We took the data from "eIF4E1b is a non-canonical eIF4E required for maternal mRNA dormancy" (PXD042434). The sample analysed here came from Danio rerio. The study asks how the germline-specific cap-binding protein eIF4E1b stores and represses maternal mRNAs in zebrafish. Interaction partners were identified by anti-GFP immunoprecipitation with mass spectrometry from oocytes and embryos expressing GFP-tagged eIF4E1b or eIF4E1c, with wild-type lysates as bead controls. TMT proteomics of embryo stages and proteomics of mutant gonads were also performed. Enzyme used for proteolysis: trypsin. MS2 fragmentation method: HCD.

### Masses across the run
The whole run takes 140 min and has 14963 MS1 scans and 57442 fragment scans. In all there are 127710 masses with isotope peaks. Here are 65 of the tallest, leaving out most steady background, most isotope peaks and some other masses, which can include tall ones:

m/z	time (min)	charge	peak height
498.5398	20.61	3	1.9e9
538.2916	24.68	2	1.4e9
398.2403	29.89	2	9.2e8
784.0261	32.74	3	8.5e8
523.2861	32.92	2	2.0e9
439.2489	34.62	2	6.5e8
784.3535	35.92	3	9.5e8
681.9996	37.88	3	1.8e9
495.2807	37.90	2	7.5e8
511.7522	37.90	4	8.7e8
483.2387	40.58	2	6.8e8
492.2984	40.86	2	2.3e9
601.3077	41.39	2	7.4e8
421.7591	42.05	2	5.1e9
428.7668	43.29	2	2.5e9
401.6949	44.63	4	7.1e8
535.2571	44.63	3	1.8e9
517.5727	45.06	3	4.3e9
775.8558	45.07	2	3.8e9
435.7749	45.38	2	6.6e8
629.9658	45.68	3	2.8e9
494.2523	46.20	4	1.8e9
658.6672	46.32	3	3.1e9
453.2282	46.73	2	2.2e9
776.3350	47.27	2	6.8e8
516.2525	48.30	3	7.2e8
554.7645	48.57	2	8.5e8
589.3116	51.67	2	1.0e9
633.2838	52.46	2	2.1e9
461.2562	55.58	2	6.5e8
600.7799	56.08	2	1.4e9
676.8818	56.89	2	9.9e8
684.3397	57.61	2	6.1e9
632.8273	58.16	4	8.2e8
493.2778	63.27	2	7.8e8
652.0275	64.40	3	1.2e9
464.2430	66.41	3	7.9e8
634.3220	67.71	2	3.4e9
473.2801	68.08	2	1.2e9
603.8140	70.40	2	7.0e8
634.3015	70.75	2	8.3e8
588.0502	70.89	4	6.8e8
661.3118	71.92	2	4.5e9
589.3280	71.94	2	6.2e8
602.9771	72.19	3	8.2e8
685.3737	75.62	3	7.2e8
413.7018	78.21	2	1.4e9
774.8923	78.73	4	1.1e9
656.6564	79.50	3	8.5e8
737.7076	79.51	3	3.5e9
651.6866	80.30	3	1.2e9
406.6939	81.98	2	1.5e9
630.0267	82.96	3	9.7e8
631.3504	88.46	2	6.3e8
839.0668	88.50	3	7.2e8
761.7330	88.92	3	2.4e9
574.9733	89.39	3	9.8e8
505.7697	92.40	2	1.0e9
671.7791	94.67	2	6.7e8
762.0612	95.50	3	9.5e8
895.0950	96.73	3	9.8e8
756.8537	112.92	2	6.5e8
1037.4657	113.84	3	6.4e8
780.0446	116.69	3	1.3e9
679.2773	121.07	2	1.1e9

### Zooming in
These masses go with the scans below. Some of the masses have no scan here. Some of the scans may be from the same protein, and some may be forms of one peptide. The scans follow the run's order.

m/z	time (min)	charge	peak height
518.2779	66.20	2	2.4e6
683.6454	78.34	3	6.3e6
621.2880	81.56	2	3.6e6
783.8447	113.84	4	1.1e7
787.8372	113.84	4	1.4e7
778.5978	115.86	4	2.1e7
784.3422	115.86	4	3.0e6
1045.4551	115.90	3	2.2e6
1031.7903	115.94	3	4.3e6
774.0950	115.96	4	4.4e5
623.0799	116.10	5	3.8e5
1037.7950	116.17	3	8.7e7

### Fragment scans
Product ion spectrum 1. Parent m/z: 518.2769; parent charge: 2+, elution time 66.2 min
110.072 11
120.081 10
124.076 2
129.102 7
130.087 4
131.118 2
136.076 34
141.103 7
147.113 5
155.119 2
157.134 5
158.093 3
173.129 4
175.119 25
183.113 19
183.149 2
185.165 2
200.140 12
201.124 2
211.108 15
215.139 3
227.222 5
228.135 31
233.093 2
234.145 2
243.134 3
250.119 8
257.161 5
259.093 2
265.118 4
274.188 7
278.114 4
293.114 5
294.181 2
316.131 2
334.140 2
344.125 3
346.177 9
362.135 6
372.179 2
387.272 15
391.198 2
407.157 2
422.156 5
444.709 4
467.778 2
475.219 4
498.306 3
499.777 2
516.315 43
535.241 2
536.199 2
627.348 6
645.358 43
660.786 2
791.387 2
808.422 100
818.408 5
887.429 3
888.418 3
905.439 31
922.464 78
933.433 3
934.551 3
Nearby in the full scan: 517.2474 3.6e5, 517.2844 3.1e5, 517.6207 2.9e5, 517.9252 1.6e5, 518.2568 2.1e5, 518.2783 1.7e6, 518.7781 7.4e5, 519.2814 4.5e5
Proposed sequence: INYEELVR (confident)
Peak labels: 136.076 Y immonium, 158.093 y1-NH3, 175.119 y1, 200.140 a2, 211.108 b2-NH3, 215.139 EL-CO internal, 228.135 b2, 243.134 EL internal, 250.119 NY-CO internal, 257.161 y2-NH3, 259.093 EE internal, 265.118 YE-CO internal, 274.188 y2, 278.114 NY internal, 293.114 YE internal, 372.179 EEL internal, 387.272 y3, 391.198 b3, 407.157 NYE internal, 422.156 YEE internal, 498.306 y4-H2O, 516.315 y4, 535.241 YEEL internal, 536.199 NYEE internal, 627.348 y5-H2O, 645.358 y5, 791.387 y6-NH3, 808.422 y6, 905.439 y7-NH3, 922.464 y7

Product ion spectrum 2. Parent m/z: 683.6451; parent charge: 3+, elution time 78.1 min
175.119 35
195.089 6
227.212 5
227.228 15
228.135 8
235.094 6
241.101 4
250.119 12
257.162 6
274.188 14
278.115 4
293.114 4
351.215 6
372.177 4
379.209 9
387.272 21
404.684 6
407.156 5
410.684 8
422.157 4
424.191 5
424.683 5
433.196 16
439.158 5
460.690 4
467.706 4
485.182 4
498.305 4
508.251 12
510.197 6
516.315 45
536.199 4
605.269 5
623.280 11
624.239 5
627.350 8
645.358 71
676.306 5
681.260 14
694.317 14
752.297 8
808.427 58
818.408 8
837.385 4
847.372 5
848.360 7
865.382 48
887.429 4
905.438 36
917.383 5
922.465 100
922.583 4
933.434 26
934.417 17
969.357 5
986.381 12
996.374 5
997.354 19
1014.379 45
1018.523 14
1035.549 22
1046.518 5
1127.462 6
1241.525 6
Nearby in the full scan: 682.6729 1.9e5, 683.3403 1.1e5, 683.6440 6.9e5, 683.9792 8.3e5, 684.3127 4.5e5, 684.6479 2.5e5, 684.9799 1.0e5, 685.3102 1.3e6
Against scan 1, this peptide measures about 1013.37 Da heavier. The peaks in common include scan 1's y1, y2, y3, y4, y5, y6 and y7.
Proposed sequence: LAGHEDANGC[+45.9877]INYEELVR (fairly confident)
Peak labels: 175.119 y1, 195.089 GH internal, 228.135 IN internal, 250.119 NY-CO internal, 257.162 y2-NH3, 274.188 y2, 278.115 NY internal, 293.114 YE internal, 351.215 a4, 372.177 EEL internal, 379.209 b4, 387.272 y3, 404.684 b8^2+, 407.156 NYE internal, 422.157 YEE internal, 424.191 b9-H2O^2+, 424.683 b9-NH3^2+, 433.196 b9^2+, 439.158 GHED internal, 498.305 y4-H2O, 508.251 b5, 516.315 y4, 536.199 NYEE internal, 605.269 b6-H2O, 623.280 b6, 627.350 y5-H2O, 645.358 y5, 676.306 b7-H2O, 694.317 b7, 808.427 y6, 837.385 a9, 847.372 b9-H2O, 848.360 b9-NH3, 865.382 b9, 905.438 y7-NH3, 922.465 y7, 986.381 a10, 996.374 b10-H2O, 997.354 b10-NH3, 1014.379 b10, 1018.523 y8-NH3, 1035.549 y8, 1127.462 b11

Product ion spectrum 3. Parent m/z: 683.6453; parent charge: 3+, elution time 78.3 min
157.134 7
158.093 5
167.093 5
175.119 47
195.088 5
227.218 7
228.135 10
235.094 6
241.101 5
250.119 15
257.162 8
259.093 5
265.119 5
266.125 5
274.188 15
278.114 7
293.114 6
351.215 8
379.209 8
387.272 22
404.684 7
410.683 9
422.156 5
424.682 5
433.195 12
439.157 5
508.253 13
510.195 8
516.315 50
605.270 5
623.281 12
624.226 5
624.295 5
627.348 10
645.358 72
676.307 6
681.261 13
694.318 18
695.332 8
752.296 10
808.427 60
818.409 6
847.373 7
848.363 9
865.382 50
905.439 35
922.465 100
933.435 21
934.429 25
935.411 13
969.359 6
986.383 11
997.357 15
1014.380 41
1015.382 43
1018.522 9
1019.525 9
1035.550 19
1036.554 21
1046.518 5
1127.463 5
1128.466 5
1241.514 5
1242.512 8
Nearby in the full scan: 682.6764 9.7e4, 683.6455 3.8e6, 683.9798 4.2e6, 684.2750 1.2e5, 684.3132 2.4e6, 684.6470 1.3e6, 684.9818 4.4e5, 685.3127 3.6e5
The same precursor as scan 2 and at about the same time. The peaks in common include that scan's y1, y2, y3, y4, y5, y6, y7 and y8.
Proposed sequence: LAGHEDANGC[+45.9877]INYEELVR (fairly confident)
Peak labels: 157.134 a2, 158.093 y1-NH3, 167.093 GH-CO internal, 175.119 y1, 195.088 GH internal, 228.135 IN internal, 250.119 NY-CO internal, 257.162 y2-NH3, 259.093 EE internal, 265.119 YE-CO internal, 266.125 AGH internal, 274.188 y2, 278.114 NY internal, 293.114 YE internal, 351.215 a4, 379.209 b4, 387.272 y3, 404.684 b8^2+, 422.156 YEE internal, 424.682 b9-NH3^2+, 433.195 b9^2+, 439.157 GHED internal, 508.253 b5, 516.315 y4, 605.270 b6-H2O, 623.281 b6, 627.348 y5-H2O, 645.358 y5, 676.307 b7-H2O, 694.318 b7, 808.427 y6, 847.373 b9-H2O, 848.363 b9-NH3, 865.382 b9, 905.439 y7-NH3, 922.465 y7, 986.383 a10, 997.357 b10-NH3, 1014.380 b10, 1015.382 b10 isotope, 1018.522 y8-NH3, 1019.525 y8-NH3 isotope, 1035.550 y8, 1036.554 y8 isotope, 1127.463 b11, 1128.466 b11 isotope, 1241.514 b12, 1242.512 b12 isotope

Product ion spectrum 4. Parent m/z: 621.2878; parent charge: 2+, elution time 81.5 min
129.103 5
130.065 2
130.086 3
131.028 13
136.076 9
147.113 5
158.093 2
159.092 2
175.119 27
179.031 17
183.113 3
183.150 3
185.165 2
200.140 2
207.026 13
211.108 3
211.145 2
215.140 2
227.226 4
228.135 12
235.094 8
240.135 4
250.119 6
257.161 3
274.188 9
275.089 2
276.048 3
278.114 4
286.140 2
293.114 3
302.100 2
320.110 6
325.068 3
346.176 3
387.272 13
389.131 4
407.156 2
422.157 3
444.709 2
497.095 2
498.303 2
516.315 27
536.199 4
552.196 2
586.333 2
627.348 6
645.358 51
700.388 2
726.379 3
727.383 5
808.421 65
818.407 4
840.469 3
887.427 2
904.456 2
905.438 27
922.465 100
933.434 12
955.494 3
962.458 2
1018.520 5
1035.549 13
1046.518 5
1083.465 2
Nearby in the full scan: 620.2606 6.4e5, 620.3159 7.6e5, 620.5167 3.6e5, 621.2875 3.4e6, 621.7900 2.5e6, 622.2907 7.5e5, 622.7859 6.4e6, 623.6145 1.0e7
Compared with scan 2, this peptide measures about 807.35 Da lighter. Recurring here: scan 2's y1, y2, y3, y4, y5, y6, y7 and y8. Shifted by that mass: scan 2's b10 to 207.026 (b2 here), b11 to 320.110 (b3 here).
Proposed sequence: GC[+45.9877]INYEELVR (fairly confident)
Peak labels: 136.076 Y immonium, 158.093 y1-NH3, 175.119 y1, 179.031 a2, 200.140 IN-CO internal, 207.026 b2, 228.135 IN internal, 250.119 NY-CO internal, 257.161 y2-NH3, 274.188 y2, 278.114 NY internal, 293.114 YE internal, 302.100 b3-H2O, 320.110 b3, 387.272 y3, 407.156 NYE internal, 422.157 YEE internal, 498.303 y4-H2O, 516.315 y4, 536.199 NYEE internal, 627.348 y5-H2O, 645.358 y5, 808.421 y6, 904.456 y7-H2O, 905.438 y7-NH3, 922.465 y7, 1018.520 y8-NH3, 1035.549 y8

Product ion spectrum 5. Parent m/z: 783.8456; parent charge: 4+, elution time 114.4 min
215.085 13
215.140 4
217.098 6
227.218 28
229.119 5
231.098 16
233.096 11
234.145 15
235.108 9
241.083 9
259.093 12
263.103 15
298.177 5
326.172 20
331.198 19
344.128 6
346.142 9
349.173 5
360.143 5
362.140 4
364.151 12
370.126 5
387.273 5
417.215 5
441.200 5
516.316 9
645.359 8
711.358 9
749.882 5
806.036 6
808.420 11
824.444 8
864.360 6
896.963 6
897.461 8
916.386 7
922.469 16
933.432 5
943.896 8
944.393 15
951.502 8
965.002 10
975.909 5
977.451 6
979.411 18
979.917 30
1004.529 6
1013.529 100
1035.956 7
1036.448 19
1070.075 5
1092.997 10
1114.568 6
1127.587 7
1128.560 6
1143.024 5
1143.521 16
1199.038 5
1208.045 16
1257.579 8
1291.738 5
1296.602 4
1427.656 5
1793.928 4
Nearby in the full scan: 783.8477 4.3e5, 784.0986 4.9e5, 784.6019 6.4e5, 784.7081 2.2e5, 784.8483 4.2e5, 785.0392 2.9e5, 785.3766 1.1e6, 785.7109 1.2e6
Proposed sequence: MTEEEVETLLAGHEDANGC[+45.9877]INYEELVR plus a sodium ion in place of a proton (+21.982 Da), site not determined (tentative)
Peak labels: 215.085 b2-H2O, 233.096 b2, 344.128 b3-H2O, 362.140 b3, 387.273 y3, 516.316 y4, 645.359 y5, 808.420 y6, 922.469 y7, 943.896 y16^2+, 944.393 y16^2+ isotope, 979.411 y17^2+, 979.917 y17^2+ isotope, 1035.956 y18^2+, 1143.024 y20^2+, 1199.038 y21-NH3^2+

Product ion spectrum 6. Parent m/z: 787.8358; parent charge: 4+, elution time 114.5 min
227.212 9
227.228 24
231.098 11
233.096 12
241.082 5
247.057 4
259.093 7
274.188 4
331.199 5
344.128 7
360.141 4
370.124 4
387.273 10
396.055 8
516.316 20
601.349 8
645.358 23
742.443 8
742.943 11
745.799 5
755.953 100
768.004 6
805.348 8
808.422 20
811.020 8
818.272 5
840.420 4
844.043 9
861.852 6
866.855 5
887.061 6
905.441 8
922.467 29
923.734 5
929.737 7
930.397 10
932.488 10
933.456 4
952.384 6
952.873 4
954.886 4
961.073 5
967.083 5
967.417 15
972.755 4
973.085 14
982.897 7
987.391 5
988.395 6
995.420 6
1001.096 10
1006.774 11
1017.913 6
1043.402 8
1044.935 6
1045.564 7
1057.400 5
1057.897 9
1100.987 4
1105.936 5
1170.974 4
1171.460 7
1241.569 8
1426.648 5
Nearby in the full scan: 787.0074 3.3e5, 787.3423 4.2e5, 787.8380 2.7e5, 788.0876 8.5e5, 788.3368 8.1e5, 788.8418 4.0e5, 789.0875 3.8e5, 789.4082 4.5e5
Proposed sequence: MTEEEVETLLAGHEDANGC[+45.9877]INYEELVR with a calcium ion in place of two protons (+37.947 Da); the site is not settled (tentative)
Peak labels: 233.096 b2, 274.188 y2, 344.128 b3-H2O, 360.141 TEE internal, 387.273 y3, 516.316 y4, 645.358 y5, 808.422 y6, 861.852 b15^2+, 905.441 y7-NH3, 922.467 y7, 929.737 y24^3+, 972.755 y25^3+, 973.085 y25^3+ isotope, 982.897 b18^2+, 987.391 y17^2+, 1057.400 b19^2+, 1057.897 b19^2+ isotope, 1241.569 y10, 1426.648 y12

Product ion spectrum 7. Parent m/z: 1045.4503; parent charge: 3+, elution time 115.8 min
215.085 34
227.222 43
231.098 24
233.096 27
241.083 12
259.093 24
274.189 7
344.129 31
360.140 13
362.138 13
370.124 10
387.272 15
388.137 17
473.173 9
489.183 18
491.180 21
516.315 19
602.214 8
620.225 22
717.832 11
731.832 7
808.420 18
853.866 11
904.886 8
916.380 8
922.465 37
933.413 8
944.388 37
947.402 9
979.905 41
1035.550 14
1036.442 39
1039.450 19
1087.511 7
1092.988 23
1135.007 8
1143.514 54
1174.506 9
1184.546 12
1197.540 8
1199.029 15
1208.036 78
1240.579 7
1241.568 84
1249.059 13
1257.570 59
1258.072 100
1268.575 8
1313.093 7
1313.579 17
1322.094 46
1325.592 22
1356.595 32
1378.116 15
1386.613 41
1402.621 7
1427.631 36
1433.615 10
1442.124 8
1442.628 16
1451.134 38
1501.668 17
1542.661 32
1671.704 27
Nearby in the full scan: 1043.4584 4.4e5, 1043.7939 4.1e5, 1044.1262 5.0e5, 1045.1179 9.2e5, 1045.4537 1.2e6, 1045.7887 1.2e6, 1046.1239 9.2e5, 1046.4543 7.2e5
Proposed sequence: MTEEEVETLLAGHEDANGC[+45.9877]INYEELVR with an aluminium ion in place of three protons (+23.958 Da); the site is not settled (tentative)
Peak labels: 215.085 b2-H2O, 233.096 b2, 274.189 y2, 344.129 b3-H2O, 360.140 TEE internal, 362.138 b3, 370.124 EEE-H2O internal, 387.272 y3, 388.137 EEE internal, 473.173 b4-H2O, 489.183 TEEE internal, 491.180 b4, 516.315 y4, 602.214 b5-H2O, 620.225 b5, 808.420 y6, 916.380 y15^2+, 922.465 y7, 947.402 b17^2+, 1035.550 y8, 1039.450 parent-H2O^3+, 1135.007 y20-H2O^2+, 1184.546 y9, 1241.568 y10, 1249.059 y22-H2O^2+, 1258.072 y22^2+, 1313.579 y23-H2O^2+, 1442.628 y25-H2O^2+

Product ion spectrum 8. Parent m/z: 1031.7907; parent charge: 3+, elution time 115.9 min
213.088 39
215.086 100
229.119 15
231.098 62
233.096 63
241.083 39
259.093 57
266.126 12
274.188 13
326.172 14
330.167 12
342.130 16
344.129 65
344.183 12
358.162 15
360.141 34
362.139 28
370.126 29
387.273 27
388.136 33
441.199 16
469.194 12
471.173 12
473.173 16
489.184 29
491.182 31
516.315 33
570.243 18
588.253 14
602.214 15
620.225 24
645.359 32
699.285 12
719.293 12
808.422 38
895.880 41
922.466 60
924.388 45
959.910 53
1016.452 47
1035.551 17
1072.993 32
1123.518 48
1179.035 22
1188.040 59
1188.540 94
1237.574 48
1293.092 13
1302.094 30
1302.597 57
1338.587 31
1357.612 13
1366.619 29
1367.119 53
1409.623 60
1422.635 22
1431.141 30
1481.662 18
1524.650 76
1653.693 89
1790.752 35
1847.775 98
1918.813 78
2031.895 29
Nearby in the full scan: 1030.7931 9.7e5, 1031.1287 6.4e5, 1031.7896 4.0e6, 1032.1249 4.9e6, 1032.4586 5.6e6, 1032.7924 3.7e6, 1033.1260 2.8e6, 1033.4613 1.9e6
Proposed sequence: MTEEEVETLLAGHEDAN[-17.0265]GC[+45.9877]INYEELVR (tentative)
Peak labels: 213.088 TE-H2O internal, 215.086 b2-H2O, 229.119 EV internal, 231.098 TE internal, 233.096 b2, 241.083 EE-H2O internal, 259.093 EE internal, 266.126 AGH internal, 274.188 y2, 326.172 ETL-H2O internal, 330.167 VET internal, 342.130 TEE-H2O internal, 344.129 b3-H2O, 344.183 ETL internal, 358.162 EEV internal, 360.141 TEE internal, 362.139 b3, 370.126 EEE-H2O internal, 387.273 y3, 388.136 EEE internal, 473.173 b4-H2O, 489.184 TEEE internal, 491.182 b4, 516.315 y4, 602.214 b5-H2O, 620.225 b5, 645.359 y5, 719.293 b6, 808.422 y6, 895.880 y15^2+, 922.466 y7, 924.388 y16^2+, 959.910 y17^2+, 1016.452 y18^2+, 1035.551 y8, 1072.993 y19^2+, 1123.518 y20^2+, 1179.035 y21-H2O^2+, 1188.040 y21^2+, 1188.540 y21^2+ isotope, 1237.574 y22^2+, 1293.092 y23-H2O^2+, 1302.094 y23^2+, 1302.597 y23^2+ isotope, 1338.587 y11, 1357.612 y24-H2O^2+, 1366.619 y24^2+, 1367.119 y24^2+ isotope, 1409.623 y12, 1431.141 y25^2+, 1481.662 y26^2+, 1524.650 y13, 1653.693 y14, 1790.752 y15, 1847.775 y16, 1918.813 y17, 2031.895 y18

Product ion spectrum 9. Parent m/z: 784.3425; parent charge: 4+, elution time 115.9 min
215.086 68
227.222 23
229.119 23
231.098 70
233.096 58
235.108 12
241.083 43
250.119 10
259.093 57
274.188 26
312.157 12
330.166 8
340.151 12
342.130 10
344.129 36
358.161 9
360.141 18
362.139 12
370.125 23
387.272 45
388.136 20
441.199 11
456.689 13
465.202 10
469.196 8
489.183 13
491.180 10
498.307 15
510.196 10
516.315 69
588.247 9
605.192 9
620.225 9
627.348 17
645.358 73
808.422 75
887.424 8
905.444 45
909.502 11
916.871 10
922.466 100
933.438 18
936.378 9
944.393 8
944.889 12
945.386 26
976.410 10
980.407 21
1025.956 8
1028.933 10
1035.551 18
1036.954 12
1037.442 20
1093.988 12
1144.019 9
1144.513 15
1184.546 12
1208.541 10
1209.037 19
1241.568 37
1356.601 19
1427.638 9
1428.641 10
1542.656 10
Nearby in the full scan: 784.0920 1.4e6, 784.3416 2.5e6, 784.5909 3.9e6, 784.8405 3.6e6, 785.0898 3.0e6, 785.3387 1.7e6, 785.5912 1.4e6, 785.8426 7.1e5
Proposed sequence: MTEEEVETLLAGHEDANGC[+45.9877]INYEELVR with an aluminium ion in place of three protons (+23.958 Da) (unlocalised) (tentative)
Peak labels: 215.086 b2-H2O, 229.119 EV internal, 231.098 TE internal, 233.096 b2, 241.083 EE-H2O internal, 259.093 EE internal, 274.188 y2, 312.157 VET-H2O internal, 330.166 VET internal, 340.151 EEV-H2O internal, 342.130 TEE-H2O internal, 344.129 b3-H2O, 358.161 EEV internal, 360.141 TEE internal, 362.139 b3, 370.125 EEE-H2O internal, 387.272 y3, 388.136 EEE internal, 489.183 TEEE internal, 491.180 b4, 498.307 y4-H2O, 516.315 y4, 620.225 b5, 627.348 y5-H2O, 645.358 y5, 808.422 y6, 905.444 y7-NH3, 922.466 y7, 936.378 y16-NH3^2+, 944.889 y16^2+, 945.386 y16^2+ isotope, 980.407 y17^2+, 1035.551 y8, 1144.019 y20^2+, 1144.513 y20^2+ isotope, 1184.546 y9, 1208.541 y21^2+, 1209.037 y21^2+ isotope, 1241.568 y10

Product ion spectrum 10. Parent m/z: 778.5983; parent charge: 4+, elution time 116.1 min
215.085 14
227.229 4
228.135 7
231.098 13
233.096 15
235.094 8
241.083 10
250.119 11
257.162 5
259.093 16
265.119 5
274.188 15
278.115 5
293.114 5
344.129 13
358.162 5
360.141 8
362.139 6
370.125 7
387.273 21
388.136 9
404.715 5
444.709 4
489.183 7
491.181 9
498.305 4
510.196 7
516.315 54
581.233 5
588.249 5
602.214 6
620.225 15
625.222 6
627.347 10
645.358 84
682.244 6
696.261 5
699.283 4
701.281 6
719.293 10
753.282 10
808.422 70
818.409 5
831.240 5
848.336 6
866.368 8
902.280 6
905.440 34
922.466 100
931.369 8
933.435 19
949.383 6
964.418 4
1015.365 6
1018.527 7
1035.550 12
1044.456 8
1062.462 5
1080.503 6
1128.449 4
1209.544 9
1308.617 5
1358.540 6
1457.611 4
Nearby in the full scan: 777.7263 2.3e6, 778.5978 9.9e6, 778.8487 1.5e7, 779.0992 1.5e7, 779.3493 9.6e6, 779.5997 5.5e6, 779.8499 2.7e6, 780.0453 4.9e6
Compared with scan 3, this peptide measures about 1062.45 Da heavier. Recurring here: scan 3's y2, y3, y4, y5, y6, y7 and y8. Shifted by that mass, divided by the ion's charge: scan 3's b9^2+ to 964.418 (b18^2+ here).
Proposed sequence: MTEEEVETLLAGHEDAN[+0.9840]GC[+45.9877]INYEELVR (leaning)
Peak labels: 215.085 b2-H2O, 228.135 IN internal, 231.098 TE internal, 233.096 b2, 241.083 EE-H2O internal, 250.119 NY-CO internal, 257.162 y2-NH3, 259.093 EE internal, 265.119 YE-CO internal, 274.188 y2, 278.115 NY internal, 293.114 YE internal, 344.129 b3-H2O, 358.162 EEV internal, 360.141 TEE internal, 362.139 b3, 370.125 EEE-H2O internal, 387.273 y3, 388.136 EEE internal, 404.715 y6^2+, 489.183 TEEE internal, 491.181 b4, 498.305 y4-H2O, 516.315 y4, 602.214 b5-H2O, 620.225 b5, 627.347 y5-H2O, 645.358 y5, 701.281 b6-H2O, 719.293 b6, 808.422 y6, 848.336 b7, 905.440 y7-NH3, 922.466 y7, 931.369 b8-H2O, 949.383 b8, 964.418 b18^2+, 1018.527 y8-NH3, 1035.550 y8, 1044.456 b9-H2O, 1062.462 b9

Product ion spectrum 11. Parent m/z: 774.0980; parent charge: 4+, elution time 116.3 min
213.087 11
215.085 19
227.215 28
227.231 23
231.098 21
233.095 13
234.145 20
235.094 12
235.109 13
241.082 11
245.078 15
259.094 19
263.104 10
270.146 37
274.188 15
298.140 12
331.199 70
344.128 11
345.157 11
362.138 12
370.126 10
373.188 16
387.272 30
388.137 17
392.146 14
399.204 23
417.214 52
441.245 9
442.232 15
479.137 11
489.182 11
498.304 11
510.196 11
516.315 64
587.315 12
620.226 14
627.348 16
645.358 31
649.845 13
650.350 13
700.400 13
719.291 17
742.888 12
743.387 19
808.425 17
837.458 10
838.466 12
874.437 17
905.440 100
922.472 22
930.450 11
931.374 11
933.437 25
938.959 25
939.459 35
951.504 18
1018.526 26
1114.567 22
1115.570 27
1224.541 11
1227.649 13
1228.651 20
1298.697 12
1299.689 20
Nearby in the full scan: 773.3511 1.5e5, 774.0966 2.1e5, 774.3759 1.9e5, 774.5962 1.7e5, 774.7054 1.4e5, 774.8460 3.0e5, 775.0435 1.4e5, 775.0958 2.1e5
Proposed sequence: MTEEEVETLLAGHEDANGC[+45.9877]IN[-17.0265]YEELVR (tentative)
Peak labels: 215.085 b2-H2O, 233.095 b2, 274.188 y2, 344.128 b3-H2O, 362.138 b3, 370.126 EEE-H2O internal, 387.272 y3, 388.137 EEE internal, 489.182 TEEE internal, 498.304 y4-H2O, 516.315 y4, 620.226 b5, 627.348 y5-H2O, 645.358 y5, 719.291 b6, 808.425 y6, 905.440 y7, 931.374 b8-H2O, 1018.526 y8, 1224.541 y10

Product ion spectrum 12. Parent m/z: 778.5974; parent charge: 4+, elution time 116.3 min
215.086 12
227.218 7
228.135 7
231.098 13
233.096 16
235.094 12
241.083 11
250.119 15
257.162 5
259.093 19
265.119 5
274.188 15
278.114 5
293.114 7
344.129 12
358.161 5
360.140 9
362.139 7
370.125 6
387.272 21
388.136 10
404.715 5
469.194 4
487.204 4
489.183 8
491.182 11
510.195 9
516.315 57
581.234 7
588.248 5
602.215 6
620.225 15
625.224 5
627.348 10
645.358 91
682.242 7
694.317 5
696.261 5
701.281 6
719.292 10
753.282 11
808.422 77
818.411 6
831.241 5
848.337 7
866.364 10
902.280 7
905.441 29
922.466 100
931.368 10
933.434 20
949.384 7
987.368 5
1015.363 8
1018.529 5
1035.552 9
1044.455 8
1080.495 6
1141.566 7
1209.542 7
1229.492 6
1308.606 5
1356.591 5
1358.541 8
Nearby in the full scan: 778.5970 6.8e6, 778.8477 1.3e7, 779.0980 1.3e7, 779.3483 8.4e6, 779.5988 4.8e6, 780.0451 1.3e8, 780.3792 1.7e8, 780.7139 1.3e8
Relative to scan 3, this peptide measures about 1062.45 Da heavier. Recurring here: scan 3's y2, y3, y4, y5, y6, y7 and y8.
Proposed sequence: MTEEEVETLLAGHEDAN[+0.9840]GC[+45.9877]INYEELVR (fairly confident)
Peak labels: 215.086 b2-H2O, 228.135 IN internal, 231.098 TE internal, 233.096 b2, 241.083 EE-H2O internal, 250.119 NY-CO internal, 257.162 y2-NH3, 259.093 EE internal, 265.119 YE-CO internal, 274.188 y2, 278.114 NY internal, 293.114 YE internal, 344.129 b3-H2O, 358.161 EEV internal, 360.140 TEE internal, 362.139 b3, 370.125 EEE-H2O internal, 387.272 y3, 388.136 EEE internal, 404.715 y6^2+, 487.204 EEEV internal, 489.183 TEEE internal, 491.182 b4, 516.315 y4, 602.215 b5-H2O, 620.225 b5, 627.348 y5-H2O, 645.358 y5, 701.281 b6-H2O, 719.292 b6, 808.422 y6, 848.337 b7, 905.441 y7-NH3, 922.466 y7, 931.368 b8-H2O, 949.384 b8, 1018.529 y8-NH3, 1035.552 y8, 1044.455 b9-H2O, 1356.591 y11

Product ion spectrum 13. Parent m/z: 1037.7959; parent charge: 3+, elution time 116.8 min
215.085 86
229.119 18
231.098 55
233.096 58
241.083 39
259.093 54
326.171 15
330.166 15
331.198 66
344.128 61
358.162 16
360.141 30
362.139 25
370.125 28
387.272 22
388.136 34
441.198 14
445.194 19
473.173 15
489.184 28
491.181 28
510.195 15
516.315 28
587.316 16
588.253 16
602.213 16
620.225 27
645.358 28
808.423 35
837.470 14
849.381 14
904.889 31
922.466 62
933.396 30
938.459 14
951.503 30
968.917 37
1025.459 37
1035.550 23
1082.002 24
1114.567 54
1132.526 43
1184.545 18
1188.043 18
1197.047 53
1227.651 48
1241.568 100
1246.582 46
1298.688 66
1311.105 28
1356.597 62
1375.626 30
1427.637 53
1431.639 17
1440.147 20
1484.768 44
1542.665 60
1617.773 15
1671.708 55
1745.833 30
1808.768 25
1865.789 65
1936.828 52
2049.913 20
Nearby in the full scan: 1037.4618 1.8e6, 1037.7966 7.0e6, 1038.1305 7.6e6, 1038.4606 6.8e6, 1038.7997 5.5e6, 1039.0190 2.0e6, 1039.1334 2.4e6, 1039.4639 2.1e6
Same neutral mass as scan 12, at another charge and at about the same time. Recurring here: scan 12's b5, y3, y4, y5, y6, y7, y8 and y11.
Proposed sequence: MTEEEVETLLAGHEDAN[+0.9840]GC[+45.9877]INYEELVR (fairly confident)
Peak labels: 215.085 b2-H2O, 229.119 EV internal, 231.098 TE internal, 233.096 b2, 241.083 EE-H2O internal, 259.093 EE internal, 330.166 VET internal, 344.128 b3-H2O, 358.162 EEV internal, 360.141 TEE internal, 362.139 b3, 370.125 EEE-H2O internal, 387.272 y3, 388.136 EEE internal, 473.173 b4-H2O, 489.184 TEEE internal, 491.181 b4, 516.315 y4, 602.213 b5-H2O, 620.225 b5, 645.358 y5, 808.423 y6, 904.889 y15^2+, 922.466 y7, 933.396 y16^2+, 968.917 y17^2+, 1025.459 y18^2+, 1035.550 y8, 1082.002 y19^2+, 1132.526 y20^2+, 1184.545 y9, 1188.043 y21-H2O^2+, 1197.047 y21^2+, 1241.568 y10, 1246.582 b11, 1311.105 y23^2+, 1356.597 y11, 1375.626 y24^2+, 1427.637 y12, 1431.639 y25-NH3^2+, 1440.147 y25^2+, 1542.665 y13, 1671.708 y14, 1808.768 y15, 1865.789 y16, 1936.828 y17, 2049.913 y18

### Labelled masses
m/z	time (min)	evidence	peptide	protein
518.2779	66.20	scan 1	INYEELVR	Uncharacterized protein isoform X4 (A0A8M6Z3P2)
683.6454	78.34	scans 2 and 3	LAGHEDANGC[+45.9877]INYEELVR	Uncharacterized protein isoform X4 (A0A8M6Z3P2)
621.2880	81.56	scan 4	GC[+45.9877]INYEELVR	Uncharacterized protein isoform X4 (A0A8M6Z3P2)
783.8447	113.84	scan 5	MTEEEVETLLAGHEDANGC[+45.9877]INYEELVR with a sodium ion in place of a proton (+21.982 Da); the site is not settled (only a guess)	Uncharacterized protein isoform X4 (A0A8M6Z3P2), if the peptide is right
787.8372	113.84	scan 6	MTEEEVETLLAGHEDANGC[+45.9877]INYEELVR plus a calcium ion in place of two protons (+37.947 Da), site not determined (only a guess)	Uncharacterized protein isoform X4 (A0A8M6Z3P2), if the peptide is right
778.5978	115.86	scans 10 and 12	MTEEEVETLLAGHEDAN[+0.9840]GC[+45.9877]INYEELVR	Uncharacterized protein isoform X4 (A0A8M6Z3P2)
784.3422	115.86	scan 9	MTEEEVETLLAGHEDANGC[+45.9877]INYEELVR plus an aluminium ion in place of three protons (+23.958 Da), site not determined (only a guess)	Uncharacterized protein isoform X4 (A0A8M6Z3P2), if the peptide is right
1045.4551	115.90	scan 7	MTEEEVETLLAGHEDANGC[+45.9877]INYEELVR, carrying an aluminium ion in place of three protons (+23.958 Da) at an undetermined site (only a guess)	Uncharacterized protein isoform X4 (A0A8M6Z3P2), if the peptide is right
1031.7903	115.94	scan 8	MTEEEVETLLAGHEDAN[-17.0265]GC[+45.9877]INYEELVR (only a guess)	Uncharacterized protein isoform X4 (A0A8M6Z3P2), if the peptide is right
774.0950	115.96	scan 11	MTEEEVETLLAGHEDANGC[+45.9877]IN[-17.0265]YEELVR (only a guess)	Uncharacterized protein isoform X4 (A0A8M6Z3P2), if the peptide is right
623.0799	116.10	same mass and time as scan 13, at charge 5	MTEEEVETLLAGHEDAN[+0.9840]GC[+45.9877]INYEELVR	Uncharacterized protein isoform X4 (A0A8M6Z3P2)
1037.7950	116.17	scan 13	MTEEEVETLLAGHEDAN[+0.9840]GC[+45.9877]INYEELVR	Uncharacterized protein isoform X4 (A0A8M6Z3P2)

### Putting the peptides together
- Scans 1, 2, 3, 4, 12 and 13: 4 peptides of Uncharacterized protein isoform X4 (hm:zehn1575, A0A8M6Z3P2). These scans cover residues 178-204 of its 209 residues. Scans 5, 6, 7, 8, 9, 10 and 11 may belong here too.